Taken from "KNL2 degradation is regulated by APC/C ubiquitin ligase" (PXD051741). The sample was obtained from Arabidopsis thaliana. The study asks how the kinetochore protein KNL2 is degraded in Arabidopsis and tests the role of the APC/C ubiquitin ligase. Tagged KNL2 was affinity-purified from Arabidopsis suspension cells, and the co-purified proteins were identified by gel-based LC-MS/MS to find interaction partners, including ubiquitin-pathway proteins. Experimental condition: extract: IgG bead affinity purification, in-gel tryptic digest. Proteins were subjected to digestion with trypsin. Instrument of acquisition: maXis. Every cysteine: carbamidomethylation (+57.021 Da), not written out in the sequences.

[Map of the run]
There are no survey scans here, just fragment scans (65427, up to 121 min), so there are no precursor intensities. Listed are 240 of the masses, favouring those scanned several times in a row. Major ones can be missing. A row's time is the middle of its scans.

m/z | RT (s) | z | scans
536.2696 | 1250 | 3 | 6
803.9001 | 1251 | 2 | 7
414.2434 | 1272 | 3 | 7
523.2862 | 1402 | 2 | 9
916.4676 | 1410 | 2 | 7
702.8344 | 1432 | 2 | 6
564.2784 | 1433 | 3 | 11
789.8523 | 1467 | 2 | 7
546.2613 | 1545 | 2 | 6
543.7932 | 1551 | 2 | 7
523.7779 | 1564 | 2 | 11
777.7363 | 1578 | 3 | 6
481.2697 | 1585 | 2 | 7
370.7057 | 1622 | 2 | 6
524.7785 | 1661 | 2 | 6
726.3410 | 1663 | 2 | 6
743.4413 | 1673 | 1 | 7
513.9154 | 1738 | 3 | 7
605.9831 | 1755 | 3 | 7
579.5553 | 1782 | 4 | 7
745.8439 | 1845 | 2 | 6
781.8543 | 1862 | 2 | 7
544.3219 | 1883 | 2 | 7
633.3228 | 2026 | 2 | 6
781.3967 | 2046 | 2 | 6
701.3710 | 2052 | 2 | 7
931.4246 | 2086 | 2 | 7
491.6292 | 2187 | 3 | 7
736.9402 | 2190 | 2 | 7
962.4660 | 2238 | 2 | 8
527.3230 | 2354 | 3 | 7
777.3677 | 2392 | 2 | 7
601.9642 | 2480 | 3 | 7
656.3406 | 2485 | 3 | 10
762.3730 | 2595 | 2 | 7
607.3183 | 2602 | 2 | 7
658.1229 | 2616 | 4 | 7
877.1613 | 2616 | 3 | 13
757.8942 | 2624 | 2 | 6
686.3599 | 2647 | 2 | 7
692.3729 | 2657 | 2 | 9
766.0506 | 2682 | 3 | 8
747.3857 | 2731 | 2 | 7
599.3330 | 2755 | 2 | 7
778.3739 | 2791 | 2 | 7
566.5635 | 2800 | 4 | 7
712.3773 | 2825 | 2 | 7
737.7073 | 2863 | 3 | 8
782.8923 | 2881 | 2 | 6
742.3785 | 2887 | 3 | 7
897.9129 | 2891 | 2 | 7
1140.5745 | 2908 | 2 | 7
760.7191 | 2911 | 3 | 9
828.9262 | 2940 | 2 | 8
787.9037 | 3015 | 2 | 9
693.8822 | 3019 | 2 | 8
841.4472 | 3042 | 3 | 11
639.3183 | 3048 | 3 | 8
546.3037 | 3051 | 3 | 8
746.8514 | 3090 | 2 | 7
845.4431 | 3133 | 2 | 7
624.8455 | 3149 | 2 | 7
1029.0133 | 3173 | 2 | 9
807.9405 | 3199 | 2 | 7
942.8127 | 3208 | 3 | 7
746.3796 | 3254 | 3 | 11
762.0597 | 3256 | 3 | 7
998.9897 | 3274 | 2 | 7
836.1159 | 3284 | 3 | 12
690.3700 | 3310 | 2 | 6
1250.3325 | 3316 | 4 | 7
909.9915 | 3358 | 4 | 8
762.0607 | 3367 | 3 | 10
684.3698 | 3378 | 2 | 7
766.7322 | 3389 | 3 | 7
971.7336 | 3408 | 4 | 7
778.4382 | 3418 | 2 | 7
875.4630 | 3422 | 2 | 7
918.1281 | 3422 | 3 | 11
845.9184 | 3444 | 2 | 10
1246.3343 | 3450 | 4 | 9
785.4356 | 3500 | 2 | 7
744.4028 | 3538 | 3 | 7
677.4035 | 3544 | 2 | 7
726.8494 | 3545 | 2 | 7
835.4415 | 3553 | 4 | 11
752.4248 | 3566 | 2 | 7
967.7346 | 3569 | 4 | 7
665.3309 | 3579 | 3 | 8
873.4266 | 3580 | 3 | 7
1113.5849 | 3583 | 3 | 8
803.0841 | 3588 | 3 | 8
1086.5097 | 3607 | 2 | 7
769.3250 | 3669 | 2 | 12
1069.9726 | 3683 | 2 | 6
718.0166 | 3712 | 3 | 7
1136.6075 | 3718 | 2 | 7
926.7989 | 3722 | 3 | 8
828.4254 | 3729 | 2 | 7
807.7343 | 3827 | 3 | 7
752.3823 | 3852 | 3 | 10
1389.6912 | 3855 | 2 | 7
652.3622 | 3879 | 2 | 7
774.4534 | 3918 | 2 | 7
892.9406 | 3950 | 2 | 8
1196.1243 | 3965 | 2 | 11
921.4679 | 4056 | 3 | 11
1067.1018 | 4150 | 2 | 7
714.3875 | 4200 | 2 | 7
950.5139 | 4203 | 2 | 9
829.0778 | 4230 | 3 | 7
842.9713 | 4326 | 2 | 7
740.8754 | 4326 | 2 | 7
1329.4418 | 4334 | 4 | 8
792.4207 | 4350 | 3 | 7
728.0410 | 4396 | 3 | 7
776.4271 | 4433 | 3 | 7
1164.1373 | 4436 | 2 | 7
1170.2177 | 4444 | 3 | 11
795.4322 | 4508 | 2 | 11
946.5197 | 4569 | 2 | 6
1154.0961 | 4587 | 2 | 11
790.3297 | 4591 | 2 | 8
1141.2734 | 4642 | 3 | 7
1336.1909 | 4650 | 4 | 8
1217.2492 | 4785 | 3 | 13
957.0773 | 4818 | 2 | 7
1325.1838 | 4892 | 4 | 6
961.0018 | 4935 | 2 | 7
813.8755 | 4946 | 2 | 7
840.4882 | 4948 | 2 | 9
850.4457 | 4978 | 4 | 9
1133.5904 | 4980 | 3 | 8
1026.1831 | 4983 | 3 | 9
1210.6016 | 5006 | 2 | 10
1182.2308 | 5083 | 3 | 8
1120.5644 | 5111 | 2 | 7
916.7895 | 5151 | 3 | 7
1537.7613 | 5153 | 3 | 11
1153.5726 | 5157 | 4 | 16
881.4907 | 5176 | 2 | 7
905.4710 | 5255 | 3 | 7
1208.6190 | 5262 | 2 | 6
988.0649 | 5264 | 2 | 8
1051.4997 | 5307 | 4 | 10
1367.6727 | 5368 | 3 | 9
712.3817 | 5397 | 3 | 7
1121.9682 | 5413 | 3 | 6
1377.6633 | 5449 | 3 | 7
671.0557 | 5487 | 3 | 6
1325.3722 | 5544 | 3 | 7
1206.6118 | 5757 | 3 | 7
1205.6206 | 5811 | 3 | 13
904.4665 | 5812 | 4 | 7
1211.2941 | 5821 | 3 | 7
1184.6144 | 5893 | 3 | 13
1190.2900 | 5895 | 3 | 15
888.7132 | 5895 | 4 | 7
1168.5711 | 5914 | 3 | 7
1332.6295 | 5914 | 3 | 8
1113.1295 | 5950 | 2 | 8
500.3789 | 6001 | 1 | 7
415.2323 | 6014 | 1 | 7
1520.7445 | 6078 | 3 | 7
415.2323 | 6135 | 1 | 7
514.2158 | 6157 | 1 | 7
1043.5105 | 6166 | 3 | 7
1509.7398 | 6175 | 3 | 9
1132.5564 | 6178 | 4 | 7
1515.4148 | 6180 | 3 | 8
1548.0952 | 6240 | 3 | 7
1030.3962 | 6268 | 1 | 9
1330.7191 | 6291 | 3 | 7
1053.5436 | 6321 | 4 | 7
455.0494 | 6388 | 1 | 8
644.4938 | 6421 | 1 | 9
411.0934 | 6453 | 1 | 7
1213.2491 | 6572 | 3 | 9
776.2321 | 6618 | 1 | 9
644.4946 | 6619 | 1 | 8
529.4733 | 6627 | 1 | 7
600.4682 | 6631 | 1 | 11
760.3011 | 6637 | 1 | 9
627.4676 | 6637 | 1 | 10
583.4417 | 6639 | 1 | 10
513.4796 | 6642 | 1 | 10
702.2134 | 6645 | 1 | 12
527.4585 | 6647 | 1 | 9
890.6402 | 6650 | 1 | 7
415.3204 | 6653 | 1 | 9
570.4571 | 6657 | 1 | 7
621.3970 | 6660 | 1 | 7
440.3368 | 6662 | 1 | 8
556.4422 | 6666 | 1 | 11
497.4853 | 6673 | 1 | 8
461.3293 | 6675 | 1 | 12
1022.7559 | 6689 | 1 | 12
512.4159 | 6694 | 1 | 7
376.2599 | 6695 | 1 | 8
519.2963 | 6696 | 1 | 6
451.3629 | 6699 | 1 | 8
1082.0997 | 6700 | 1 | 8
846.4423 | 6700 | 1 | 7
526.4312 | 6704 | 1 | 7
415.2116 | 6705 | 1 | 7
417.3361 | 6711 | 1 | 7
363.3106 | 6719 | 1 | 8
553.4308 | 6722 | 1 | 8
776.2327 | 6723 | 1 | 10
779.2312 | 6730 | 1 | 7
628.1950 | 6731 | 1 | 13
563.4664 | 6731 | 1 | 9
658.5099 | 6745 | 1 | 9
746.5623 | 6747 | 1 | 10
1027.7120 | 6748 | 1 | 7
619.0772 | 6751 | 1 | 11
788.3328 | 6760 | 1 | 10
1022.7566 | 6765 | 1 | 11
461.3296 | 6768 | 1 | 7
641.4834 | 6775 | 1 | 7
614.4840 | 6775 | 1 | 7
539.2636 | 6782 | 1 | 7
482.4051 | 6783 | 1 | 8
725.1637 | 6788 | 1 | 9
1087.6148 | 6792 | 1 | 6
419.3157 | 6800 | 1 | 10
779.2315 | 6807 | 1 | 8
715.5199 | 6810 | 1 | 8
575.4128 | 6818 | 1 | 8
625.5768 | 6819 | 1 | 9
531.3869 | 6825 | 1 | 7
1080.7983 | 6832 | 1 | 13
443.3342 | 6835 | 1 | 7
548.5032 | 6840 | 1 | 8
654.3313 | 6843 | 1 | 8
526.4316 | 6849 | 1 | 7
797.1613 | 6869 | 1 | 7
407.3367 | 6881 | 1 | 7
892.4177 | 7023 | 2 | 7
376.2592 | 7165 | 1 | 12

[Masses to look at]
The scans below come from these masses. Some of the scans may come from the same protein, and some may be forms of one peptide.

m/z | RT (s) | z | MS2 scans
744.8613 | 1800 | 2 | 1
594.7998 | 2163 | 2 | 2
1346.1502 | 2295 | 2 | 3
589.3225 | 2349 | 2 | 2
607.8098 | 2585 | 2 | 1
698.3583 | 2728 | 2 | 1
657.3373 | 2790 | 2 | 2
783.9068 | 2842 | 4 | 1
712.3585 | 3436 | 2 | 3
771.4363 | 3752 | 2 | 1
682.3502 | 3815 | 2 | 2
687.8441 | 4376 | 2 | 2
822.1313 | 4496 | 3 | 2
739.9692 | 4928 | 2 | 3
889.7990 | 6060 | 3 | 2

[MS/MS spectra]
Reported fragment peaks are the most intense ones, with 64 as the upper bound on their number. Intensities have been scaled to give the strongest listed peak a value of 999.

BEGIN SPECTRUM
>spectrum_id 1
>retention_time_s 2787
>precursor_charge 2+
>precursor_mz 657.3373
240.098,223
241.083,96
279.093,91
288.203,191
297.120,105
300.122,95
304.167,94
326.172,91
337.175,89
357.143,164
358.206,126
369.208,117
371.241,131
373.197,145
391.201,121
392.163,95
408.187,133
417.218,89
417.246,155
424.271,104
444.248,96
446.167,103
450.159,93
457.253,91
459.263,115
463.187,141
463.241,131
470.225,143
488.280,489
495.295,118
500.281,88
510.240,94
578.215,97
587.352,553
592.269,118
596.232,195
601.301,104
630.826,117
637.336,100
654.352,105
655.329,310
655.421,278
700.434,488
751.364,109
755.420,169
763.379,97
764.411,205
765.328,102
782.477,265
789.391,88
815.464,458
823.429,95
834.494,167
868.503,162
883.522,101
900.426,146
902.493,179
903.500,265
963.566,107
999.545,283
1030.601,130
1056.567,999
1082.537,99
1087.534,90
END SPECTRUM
Interpreted peaks:
1056.567 → y10
587.352 → y5
488.280 → y4
700.434 → y6
815.464 → y7
999.545 → y9
240.098 → b2-H2O
596.232 → b6-H2O
288.203 → y2
902.493 → y8
357.143 → int(GPSD)
417.246 → y3
297.120 → b3-H2O
241.083 → b2-NH3
500.281 → y9++
Best hit: EQGPSDLVAELR [confident, 99%]

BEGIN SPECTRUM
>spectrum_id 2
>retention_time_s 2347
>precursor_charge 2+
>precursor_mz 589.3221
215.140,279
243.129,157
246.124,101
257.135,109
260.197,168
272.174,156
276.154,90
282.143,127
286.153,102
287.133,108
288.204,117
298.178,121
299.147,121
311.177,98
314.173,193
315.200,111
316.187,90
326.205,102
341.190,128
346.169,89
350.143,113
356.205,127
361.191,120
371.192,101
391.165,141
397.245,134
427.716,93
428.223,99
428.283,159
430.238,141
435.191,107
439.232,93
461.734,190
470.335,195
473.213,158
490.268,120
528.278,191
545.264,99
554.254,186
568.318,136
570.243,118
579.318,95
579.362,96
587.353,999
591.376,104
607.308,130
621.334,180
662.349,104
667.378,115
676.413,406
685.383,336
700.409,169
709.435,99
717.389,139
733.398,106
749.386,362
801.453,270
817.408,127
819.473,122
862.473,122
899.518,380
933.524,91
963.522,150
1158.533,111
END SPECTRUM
Interpreted peaks: none made
Best hit: not identified

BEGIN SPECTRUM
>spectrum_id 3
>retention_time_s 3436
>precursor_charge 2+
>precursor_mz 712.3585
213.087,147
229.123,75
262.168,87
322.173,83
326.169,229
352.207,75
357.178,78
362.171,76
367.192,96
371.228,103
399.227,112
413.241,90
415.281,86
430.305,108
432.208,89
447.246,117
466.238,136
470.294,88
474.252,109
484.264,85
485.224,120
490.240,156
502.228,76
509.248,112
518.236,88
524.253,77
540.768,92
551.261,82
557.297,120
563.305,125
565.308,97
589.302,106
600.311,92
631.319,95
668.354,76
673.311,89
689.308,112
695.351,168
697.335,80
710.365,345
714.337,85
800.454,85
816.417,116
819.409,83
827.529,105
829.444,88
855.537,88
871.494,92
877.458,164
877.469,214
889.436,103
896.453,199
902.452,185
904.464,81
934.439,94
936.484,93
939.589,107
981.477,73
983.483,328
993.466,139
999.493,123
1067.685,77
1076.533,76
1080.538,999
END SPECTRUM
Interpreted peaks:
1080.538 → y9
710.365 → y6
983.483 → y8
326.169 → b3-H2O
896.453 → y7
213.087 → b2-H2O
563.305 → y5
399.227 → int(TIPS)
631.319 → int(PSWFL)
540.768 → y9++
432.208 → y4-H2O
518.236 → int(PSWF)
714.337 → b6
Best hit: ETIPSWFLSTDK [probable, 90%]

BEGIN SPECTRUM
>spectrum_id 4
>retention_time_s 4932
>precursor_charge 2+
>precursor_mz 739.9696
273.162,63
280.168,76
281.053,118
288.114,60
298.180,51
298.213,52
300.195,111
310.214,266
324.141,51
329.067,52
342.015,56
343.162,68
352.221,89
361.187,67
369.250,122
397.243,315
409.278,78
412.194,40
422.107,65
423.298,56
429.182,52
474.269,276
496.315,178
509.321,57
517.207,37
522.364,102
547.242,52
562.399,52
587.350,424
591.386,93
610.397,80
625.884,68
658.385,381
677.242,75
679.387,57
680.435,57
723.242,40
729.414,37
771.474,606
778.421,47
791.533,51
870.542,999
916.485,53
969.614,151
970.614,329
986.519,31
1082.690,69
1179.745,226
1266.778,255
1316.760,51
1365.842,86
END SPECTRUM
Interpreted peaks:
870.542 → y8
771.474 → y7
587.350 → y5
658.385 → y6
397.243 → b4
474.269 → y4
310.214 → int(PLV)
1266.778 → y12
1179.745 → y11
969.614 → y9
369.250 → a4
300.195 → b3
522.364 → int(PLVVL)
591.386 → b6-H2O
1365.842 → y13
409.278 → int(PLVV)
1082.690 → y10
361.187 → y3
298.213 → int(LAL)
Best hit: LVSPLVVLALLADR [confident, 99%]

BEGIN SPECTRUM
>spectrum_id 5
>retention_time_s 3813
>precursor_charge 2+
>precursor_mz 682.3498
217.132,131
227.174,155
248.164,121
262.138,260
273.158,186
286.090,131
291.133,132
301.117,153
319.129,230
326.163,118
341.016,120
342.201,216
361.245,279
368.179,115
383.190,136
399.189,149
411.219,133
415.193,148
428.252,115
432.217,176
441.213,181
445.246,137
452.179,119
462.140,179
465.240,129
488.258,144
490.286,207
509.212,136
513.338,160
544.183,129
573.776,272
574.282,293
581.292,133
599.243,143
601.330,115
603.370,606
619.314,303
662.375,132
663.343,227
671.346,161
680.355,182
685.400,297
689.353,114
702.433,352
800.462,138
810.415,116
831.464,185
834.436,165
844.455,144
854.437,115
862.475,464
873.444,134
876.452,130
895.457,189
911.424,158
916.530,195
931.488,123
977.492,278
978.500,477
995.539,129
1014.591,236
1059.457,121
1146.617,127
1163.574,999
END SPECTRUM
Interpreted peaks:
1163.574 → y9
603.370 → y5
862.475 → y7
702.433 → y6
685.400 → y6-NH3
574.282 → y9-NH3++ iso1
361.245 → y3
977.492 → y8
573.776 → y9-NH3++
342.201 → int(VIE)
490.286 → y4
462.140 → int(WDC)
844.455 → y7-H2O
248.164 → y2
Best hit: TVWDCVIELTK [confident, 99%]

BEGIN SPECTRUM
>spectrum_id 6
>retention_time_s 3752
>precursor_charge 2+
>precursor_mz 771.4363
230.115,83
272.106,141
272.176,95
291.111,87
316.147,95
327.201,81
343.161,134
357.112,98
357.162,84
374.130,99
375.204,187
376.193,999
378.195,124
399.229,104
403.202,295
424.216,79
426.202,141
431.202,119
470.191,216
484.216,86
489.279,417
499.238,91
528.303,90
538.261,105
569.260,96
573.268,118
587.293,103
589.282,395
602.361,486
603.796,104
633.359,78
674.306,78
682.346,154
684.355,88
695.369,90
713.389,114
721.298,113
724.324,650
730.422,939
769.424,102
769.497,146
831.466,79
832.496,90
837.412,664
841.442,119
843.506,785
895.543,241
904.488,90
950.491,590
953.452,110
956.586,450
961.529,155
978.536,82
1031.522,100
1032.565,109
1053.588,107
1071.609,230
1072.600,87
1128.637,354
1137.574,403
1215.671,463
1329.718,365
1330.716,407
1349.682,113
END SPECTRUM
Interpreted peaks:
376.193 → y3
730.422 → y6
843.506 → y7
602.361 → y5
1215.671 → y11
956.586 → y8
489.279 → y4
1330.716 → y12 iso1
1329.718 → y12
1128.637 → y10
1071.609 → y9
682.346 → b7-NH3
713.389 → y6-NH3
1053.588 → b10
374.130 → int(NSGD)
569.260 → b6-NH3
327.201 → b3
Best hit: VLNSGDLLQLISNR [confident, 99%]
Another precursor seems to contribute: ASMIWIIGEYAER, charge 2, m/z 769.89; its peaks: b4 403.202, y4 538.261, b5 589.282, y6 724.324, y7 837.412, y8 950.491

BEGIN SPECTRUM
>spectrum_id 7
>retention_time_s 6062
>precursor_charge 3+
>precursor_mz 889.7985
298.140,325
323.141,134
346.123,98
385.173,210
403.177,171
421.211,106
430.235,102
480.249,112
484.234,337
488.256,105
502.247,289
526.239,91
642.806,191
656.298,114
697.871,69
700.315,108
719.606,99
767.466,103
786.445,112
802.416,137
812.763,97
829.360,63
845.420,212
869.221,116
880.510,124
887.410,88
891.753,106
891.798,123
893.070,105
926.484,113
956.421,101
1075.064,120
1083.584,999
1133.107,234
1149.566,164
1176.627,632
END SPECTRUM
Interpreted peaks:
1083.584 → y19++
1176.627 → y21++
484.234 → b5-H2O
298.140 → b3-H2O
502.247 → b5
1133.107 → y20++
845.420 → y7
385.173 → b4-H2O
403.177 → b4
1075.064 → y19-NH3++
926.484 → y8-H2O
700.315 → b7-H2O
488.256 → y4
346.123 → int(SEE)
697.871 → y12++
829.360 → b8-H2O
Best hit: DTVSVSEEILSLLIHSVEDIAQNR [probable, 90%]

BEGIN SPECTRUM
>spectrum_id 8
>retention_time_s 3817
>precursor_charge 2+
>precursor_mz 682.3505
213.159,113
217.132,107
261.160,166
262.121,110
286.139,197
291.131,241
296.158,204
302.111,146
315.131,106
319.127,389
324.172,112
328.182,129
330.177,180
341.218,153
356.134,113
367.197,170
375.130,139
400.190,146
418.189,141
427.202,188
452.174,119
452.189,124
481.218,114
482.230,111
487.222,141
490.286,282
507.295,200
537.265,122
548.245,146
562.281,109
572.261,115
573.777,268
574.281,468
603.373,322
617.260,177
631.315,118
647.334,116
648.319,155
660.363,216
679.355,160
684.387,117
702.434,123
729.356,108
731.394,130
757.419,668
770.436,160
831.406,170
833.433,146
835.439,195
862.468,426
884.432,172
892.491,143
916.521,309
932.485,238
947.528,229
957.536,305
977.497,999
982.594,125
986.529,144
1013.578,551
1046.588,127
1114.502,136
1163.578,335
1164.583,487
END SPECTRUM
Same precursor as scan 5 and at about the same time. Shared peaks include scan 5's y4, y5, y6, y7, y8 and y9.
Interpreted peaks:
977.497 → y8
862.468 → y7
1163.578 → y9
603.373 → y5
490.286 → y4
573.777 → y9-NH3++
702.434 → y6
Best hit: TVWDCVIELTK [confident, 99%]

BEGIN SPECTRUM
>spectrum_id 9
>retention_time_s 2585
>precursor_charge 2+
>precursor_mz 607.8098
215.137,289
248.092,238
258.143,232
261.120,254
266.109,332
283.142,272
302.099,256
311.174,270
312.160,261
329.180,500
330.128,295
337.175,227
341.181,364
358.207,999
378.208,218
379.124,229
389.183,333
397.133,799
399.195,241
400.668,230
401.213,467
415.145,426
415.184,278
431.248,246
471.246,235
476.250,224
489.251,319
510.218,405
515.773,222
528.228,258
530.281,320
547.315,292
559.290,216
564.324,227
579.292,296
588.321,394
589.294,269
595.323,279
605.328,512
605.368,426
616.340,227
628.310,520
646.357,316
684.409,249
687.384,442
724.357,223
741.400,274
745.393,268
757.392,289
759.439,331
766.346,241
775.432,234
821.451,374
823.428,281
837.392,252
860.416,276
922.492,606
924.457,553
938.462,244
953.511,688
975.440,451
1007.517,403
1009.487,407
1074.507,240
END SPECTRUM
Interpreted peaks:
358.207 → y3
397.133 → b4-H2O
687.384 → y6
415.145 → b4
510.218 → b5-H2O
588.321 → y5
341.181 → y3-NH3
530.281 → y10++
489.251 → y4
528.228 → b5
Best hit: (+26.02)-EGDSLVVMPNK [probable, 85%]

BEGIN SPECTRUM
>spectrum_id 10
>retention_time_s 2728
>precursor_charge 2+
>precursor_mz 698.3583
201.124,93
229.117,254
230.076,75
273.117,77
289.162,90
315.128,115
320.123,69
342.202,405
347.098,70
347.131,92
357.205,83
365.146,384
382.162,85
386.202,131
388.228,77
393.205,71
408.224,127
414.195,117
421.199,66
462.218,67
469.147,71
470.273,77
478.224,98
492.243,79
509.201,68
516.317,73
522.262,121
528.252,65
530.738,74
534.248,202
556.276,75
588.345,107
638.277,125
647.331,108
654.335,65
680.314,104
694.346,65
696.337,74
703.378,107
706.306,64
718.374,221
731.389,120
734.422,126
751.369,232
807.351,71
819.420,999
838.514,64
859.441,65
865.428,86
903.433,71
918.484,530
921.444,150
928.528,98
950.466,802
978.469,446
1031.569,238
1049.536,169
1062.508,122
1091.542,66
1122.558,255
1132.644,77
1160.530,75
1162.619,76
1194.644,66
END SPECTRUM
Interpreted peaks:
819.420 → y7
918.484 → y8
342.202 → int(ILD)
365.146 → b3
1031.569 → y9
751.369 → b7
386.202 → y3-NH3
478.224 → b4
347.131 → b3-H2O
273.117 → y2-NH3
516.317 → y4
1194.644 → y10
Best hit: NSYLVSSEILDR [confident, 99%]

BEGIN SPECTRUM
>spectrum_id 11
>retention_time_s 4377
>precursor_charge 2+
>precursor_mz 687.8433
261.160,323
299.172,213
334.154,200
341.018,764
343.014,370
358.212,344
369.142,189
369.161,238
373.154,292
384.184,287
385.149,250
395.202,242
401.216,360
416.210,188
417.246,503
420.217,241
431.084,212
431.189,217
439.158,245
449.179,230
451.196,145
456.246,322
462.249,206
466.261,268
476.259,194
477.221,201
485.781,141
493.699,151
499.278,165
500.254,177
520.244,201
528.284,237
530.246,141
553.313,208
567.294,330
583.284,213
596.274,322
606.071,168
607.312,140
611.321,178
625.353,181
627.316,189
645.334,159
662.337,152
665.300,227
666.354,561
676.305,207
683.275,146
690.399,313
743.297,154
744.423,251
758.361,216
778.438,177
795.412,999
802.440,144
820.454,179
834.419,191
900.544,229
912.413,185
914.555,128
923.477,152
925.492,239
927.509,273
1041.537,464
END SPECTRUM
Interpreted peaks:
666.354 → y6
1041.537 → y9
567.294 → y5
420.217 → y4
449.179 → b3
334.154 → b2
Best hit: WFDFLVFSASR [probable, 90%]

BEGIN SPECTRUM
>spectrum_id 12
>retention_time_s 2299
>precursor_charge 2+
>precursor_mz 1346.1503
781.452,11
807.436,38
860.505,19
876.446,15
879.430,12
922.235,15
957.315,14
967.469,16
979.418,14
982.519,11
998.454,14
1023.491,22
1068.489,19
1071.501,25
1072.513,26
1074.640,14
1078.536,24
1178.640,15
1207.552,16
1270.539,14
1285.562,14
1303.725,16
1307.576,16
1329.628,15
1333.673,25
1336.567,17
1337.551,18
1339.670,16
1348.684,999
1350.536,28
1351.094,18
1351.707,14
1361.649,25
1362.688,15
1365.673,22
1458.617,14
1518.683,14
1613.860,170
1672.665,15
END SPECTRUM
Interpreted peaks: none made
Best hit: no peptide assigned

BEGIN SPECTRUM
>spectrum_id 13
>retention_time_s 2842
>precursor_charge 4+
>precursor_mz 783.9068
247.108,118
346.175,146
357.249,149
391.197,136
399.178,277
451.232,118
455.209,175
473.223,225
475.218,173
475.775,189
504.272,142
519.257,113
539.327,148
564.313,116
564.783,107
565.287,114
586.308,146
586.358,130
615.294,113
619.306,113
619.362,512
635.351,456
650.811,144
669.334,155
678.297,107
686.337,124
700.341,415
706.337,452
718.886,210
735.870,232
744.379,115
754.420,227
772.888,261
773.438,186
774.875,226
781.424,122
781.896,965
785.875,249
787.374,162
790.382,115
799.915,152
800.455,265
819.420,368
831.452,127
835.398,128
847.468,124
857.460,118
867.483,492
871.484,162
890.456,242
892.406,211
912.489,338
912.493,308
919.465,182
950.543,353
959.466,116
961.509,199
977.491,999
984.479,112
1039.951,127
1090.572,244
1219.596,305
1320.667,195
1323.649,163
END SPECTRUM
Interpreted peaks:
867.483 → y16++
700.341 → b13++
950.543 → y8
399.178 → b3
475.775 → y8++
650.811 → b12++
790.382 → b15-H2O++
565.287 → b10++ iso1
564.783 → b10++
Best hit: FNHPPIEHGVGDVPTVGSQLTPEHLLSVR [probable, 90%]

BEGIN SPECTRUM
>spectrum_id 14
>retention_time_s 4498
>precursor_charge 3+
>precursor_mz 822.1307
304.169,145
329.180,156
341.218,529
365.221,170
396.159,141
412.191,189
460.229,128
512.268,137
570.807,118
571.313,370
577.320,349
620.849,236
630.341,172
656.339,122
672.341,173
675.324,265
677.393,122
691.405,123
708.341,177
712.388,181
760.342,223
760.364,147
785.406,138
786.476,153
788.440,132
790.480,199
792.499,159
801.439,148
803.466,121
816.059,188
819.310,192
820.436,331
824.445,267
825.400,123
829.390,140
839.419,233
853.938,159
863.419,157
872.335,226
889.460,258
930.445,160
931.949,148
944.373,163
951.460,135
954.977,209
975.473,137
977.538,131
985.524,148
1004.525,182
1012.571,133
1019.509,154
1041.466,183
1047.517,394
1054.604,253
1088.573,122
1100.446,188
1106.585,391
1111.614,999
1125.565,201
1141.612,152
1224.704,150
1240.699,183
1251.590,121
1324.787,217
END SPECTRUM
Interpreted peaks:
1111.614 → y11
341.218 → y3
571.313 → b10++
1054.604 → y10
620.849 → b11++
1240.699 → b11
712.388 → b6
792.499 → y8
329.180 → int(SLQ)
1141.612 → b10
1224.704 → y12
677.393 → b12++
Best hit: LRDDLVTSLQVLGDFPGLLAPPK [probable, 90%]

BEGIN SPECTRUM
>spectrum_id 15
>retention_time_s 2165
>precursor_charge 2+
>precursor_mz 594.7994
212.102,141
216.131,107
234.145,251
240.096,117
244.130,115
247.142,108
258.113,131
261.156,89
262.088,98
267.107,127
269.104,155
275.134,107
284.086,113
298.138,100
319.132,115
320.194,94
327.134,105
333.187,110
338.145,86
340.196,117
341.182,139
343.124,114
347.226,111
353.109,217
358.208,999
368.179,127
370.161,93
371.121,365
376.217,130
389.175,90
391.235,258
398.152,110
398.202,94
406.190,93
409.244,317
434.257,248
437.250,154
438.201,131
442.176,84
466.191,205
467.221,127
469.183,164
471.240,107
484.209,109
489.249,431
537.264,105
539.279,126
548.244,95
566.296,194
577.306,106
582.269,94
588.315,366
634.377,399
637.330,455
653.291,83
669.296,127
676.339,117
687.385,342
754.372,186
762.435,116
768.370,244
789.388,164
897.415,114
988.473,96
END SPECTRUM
Compared with scan 9, the neutral mass is about 26.02 Da lighter. Shared peaks include that scan's y3, y4, y5 and y6.
Interpreted peaks:
358.208 → y3
489.249 → y4
588.315 → y5
371.121 → b4-H2O
687.385 → y6
341.182 → y3-NH3
340.196 → y3-H2O
244.130 → y2-NH3
284.086 → b3-H2O
471.240 → y4-H2O
261.156 → y2
Best hit: EGDSLVVMPNK [confident, 99%]

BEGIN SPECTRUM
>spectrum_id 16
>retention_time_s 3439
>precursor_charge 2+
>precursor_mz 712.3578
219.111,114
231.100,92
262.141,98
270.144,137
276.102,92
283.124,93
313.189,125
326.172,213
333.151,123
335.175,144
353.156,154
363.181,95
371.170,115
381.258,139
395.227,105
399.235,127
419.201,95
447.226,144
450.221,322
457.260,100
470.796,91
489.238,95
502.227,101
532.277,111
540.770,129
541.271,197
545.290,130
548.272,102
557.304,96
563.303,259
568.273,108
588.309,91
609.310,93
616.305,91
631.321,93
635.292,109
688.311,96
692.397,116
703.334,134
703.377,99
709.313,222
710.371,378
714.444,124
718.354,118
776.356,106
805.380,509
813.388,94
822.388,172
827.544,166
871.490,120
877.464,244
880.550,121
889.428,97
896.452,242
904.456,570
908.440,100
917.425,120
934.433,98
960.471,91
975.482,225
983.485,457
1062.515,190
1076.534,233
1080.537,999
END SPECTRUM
The same precursor as scan 3 and at about the same time. Recurring here: scan 3's y5, y6, y7, y8, y9 and y9++.
Interpreted peaks:
1080.537 → y9
983.485 → y8
710.371 → y6
450.221 → y4
563.303 → y5
896.452 → y7
326.172 → b3-H2O
1062.515 → y9-H2O
545.290 → y5-H2O
540.770 → y9++
718.354 → int(PSWFLS)
371.170 → int(PSW)
262.141 → y2
631.321 → int(PSWFL)
231.100 → b2
588.309 → y10-H2O++
Best hit: ETIPSWFLSTDK [confident, 99%]

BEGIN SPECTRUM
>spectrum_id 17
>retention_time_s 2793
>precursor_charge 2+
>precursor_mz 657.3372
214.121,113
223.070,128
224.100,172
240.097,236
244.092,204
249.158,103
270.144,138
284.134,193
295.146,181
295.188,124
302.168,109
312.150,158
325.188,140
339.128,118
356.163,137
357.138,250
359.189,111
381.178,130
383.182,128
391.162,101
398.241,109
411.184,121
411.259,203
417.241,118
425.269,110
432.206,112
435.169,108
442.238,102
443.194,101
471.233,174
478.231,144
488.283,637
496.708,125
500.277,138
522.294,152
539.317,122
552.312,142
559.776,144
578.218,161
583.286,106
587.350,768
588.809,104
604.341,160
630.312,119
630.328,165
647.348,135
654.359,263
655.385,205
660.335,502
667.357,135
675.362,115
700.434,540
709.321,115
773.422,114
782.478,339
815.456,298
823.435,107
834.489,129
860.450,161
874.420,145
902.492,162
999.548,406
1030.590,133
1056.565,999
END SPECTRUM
Same precursor as scan 1 and at about the same time. The peaks in common include scan 1's y4, y5, y6, y7, y8, y9, y9++ and y10.
Interpreted peaks:
1056.565 → y10
587.350 → y5
488.283 → y4
700.434 → y6
999.548 → y9
815.456 → y7
357.138 → int(GPSD)
240.097 → b2-H2O
902.492 → y8
500.277 → y9++
417.241 → y3
709.321 → b7-H2O
Best hit: EQGPSDLVAELR [confident, 99%]

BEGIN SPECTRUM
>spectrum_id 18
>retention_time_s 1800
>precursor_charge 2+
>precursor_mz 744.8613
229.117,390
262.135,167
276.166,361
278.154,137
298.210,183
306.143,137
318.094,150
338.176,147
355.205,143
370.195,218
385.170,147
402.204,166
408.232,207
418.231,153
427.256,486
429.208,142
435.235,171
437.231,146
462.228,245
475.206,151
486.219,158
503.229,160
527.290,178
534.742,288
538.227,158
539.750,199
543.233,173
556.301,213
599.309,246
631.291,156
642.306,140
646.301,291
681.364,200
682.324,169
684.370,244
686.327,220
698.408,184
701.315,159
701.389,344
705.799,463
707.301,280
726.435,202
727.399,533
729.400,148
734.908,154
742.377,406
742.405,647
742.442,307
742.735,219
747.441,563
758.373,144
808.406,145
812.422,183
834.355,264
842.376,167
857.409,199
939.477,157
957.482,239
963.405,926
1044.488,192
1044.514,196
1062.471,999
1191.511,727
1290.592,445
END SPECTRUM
Interpreted peaks:
1062.471 → y9
963.405 → y8
1191.511 → y10
427.256 → b4
1290.592 → y11
276.166 → y2
834.355 → y7
462.228 → y4
686.327 → y12-H2O++
298.210 → b3
486.219 → int(EVEQ)
Best hit: VVVEVEQEDADTR [confident, 99%]

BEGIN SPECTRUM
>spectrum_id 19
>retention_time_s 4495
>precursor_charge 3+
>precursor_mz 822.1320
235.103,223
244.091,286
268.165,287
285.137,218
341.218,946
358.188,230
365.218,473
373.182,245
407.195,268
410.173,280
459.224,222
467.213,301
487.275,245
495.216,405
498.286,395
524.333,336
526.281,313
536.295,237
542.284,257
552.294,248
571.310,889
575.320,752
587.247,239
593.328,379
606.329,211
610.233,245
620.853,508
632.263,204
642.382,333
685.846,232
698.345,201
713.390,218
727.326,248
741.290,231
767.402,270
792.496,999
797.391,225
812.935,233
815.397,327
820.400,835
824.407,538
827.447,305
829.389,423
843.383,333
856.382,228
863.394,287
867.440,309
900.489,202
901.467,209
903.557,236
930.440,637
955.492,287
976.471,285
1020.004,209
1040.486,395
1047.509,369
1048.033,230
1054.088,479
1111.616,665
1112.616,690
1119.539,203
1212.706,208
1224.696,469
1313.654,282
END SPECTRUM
The same precursor as scan 14 and at about the same time. Recurring here: that scan's b10++, b11++, y3, y8, y11 and y12.
Interpreted peaks:
792.496 → y8
341.218 → y3
571.310 → b10++
1112.616 → y11 iso1
1111.616 → y11
620.853 → b11++
1054.088 → b20-NH3++
1224.696 → y12
498.286 → b9-H2O++
268.165 → int(PGL)
900.489 → b8
Best hit: LRDDLVTSLQVLGDFPGLLAPPK [probable, 90%]

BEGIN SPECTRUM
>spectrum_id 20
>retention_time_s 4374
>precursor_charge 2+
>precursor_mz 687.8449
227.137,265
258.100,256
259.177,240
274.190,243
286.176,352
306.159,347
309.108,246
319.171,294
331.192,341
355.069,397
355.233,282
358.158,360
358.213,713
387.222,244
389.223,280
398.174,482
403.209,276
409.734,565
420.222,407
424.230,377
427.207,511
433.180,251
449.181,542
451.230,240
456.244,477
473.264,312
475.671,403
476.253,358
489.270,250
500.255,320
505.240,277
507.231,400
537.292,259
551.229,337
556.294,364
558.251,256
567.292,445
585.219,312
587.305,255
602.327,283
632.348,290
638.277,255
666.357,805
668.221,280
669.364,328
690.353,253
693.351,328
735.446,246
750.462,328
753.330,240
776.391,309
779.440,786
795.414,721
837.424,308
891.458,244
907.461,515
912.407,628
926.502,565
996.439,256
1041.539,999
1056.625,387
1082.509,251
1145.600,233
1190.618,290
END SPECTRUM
Same precursor as scan 11 and at about the same time. The peaks in common include scan 11's b3, y4, y5, y6 and y9.
Interpreted peaks:
1041.539 → y9
666.357 → y6
779.440 → y7
926.502 → y8
449.181 → b3
567.292 → y5
420.222 → y4
306.159 → a2
Best hit: WFDFLVFSASR [confident, 99%]

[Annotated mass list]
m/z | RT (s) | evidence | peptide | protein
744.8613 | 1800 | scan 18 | VVVEVEQEDADTR | Protein MAK16 homolog (F4I4Q1)
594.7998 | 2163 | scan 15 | EGDSLVVMPNK | T10O22.4 (Q9LM39)
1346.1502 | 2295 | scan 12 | unlabelled | -
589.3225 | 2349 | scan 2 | unlabelled | -
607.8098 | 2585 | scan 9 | (+26.02)-EGDSLVVMPNK | T10O22.4 (Q9LM39)
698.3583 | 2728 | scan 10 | NSYLVSSEILDR | MED33A
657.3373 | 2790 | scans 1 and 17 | EQGPSDLVAELR | MED33A
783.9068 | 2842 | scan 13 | FNHPPIEHGVGDVPTVGSQLTPEHLLSVR | MED33A
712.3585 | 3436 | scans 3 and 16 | ETIPSWFLSTDK | MED33A
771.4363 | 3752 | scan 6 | VLNSGDLLQLISNR | MED33A
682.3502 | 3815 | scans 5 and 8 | TVWDCVIELTK | MED33A
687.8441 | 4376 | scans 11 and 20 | WFDFLVFSASR | MED33A
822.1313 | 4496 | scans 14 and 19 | LRDDLVTSLQVLGDFPGLLAPPK | MED33A
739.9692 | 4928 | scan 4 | LVSPLVVLALLADR | MED33A
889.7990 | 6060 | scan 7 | DTVSVSEEILSLLIHSVEDIAQNR | MED33A

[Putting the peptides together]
- Scans 1, 3, 4, 5, 6, 7, 8, 10, 11, 13, 14, 16, 17, 19 and 20: 10 peptides of Mediator of RNA polymerase II transcription subunit 33A (MED33A, Q9LUG9). These scans cover residues 8-18, 79-92, 270-283, 424-446, 699-739, 1001-1011, 1080-1103, 1159-1170 and 1174-1185 of its 1309 residues.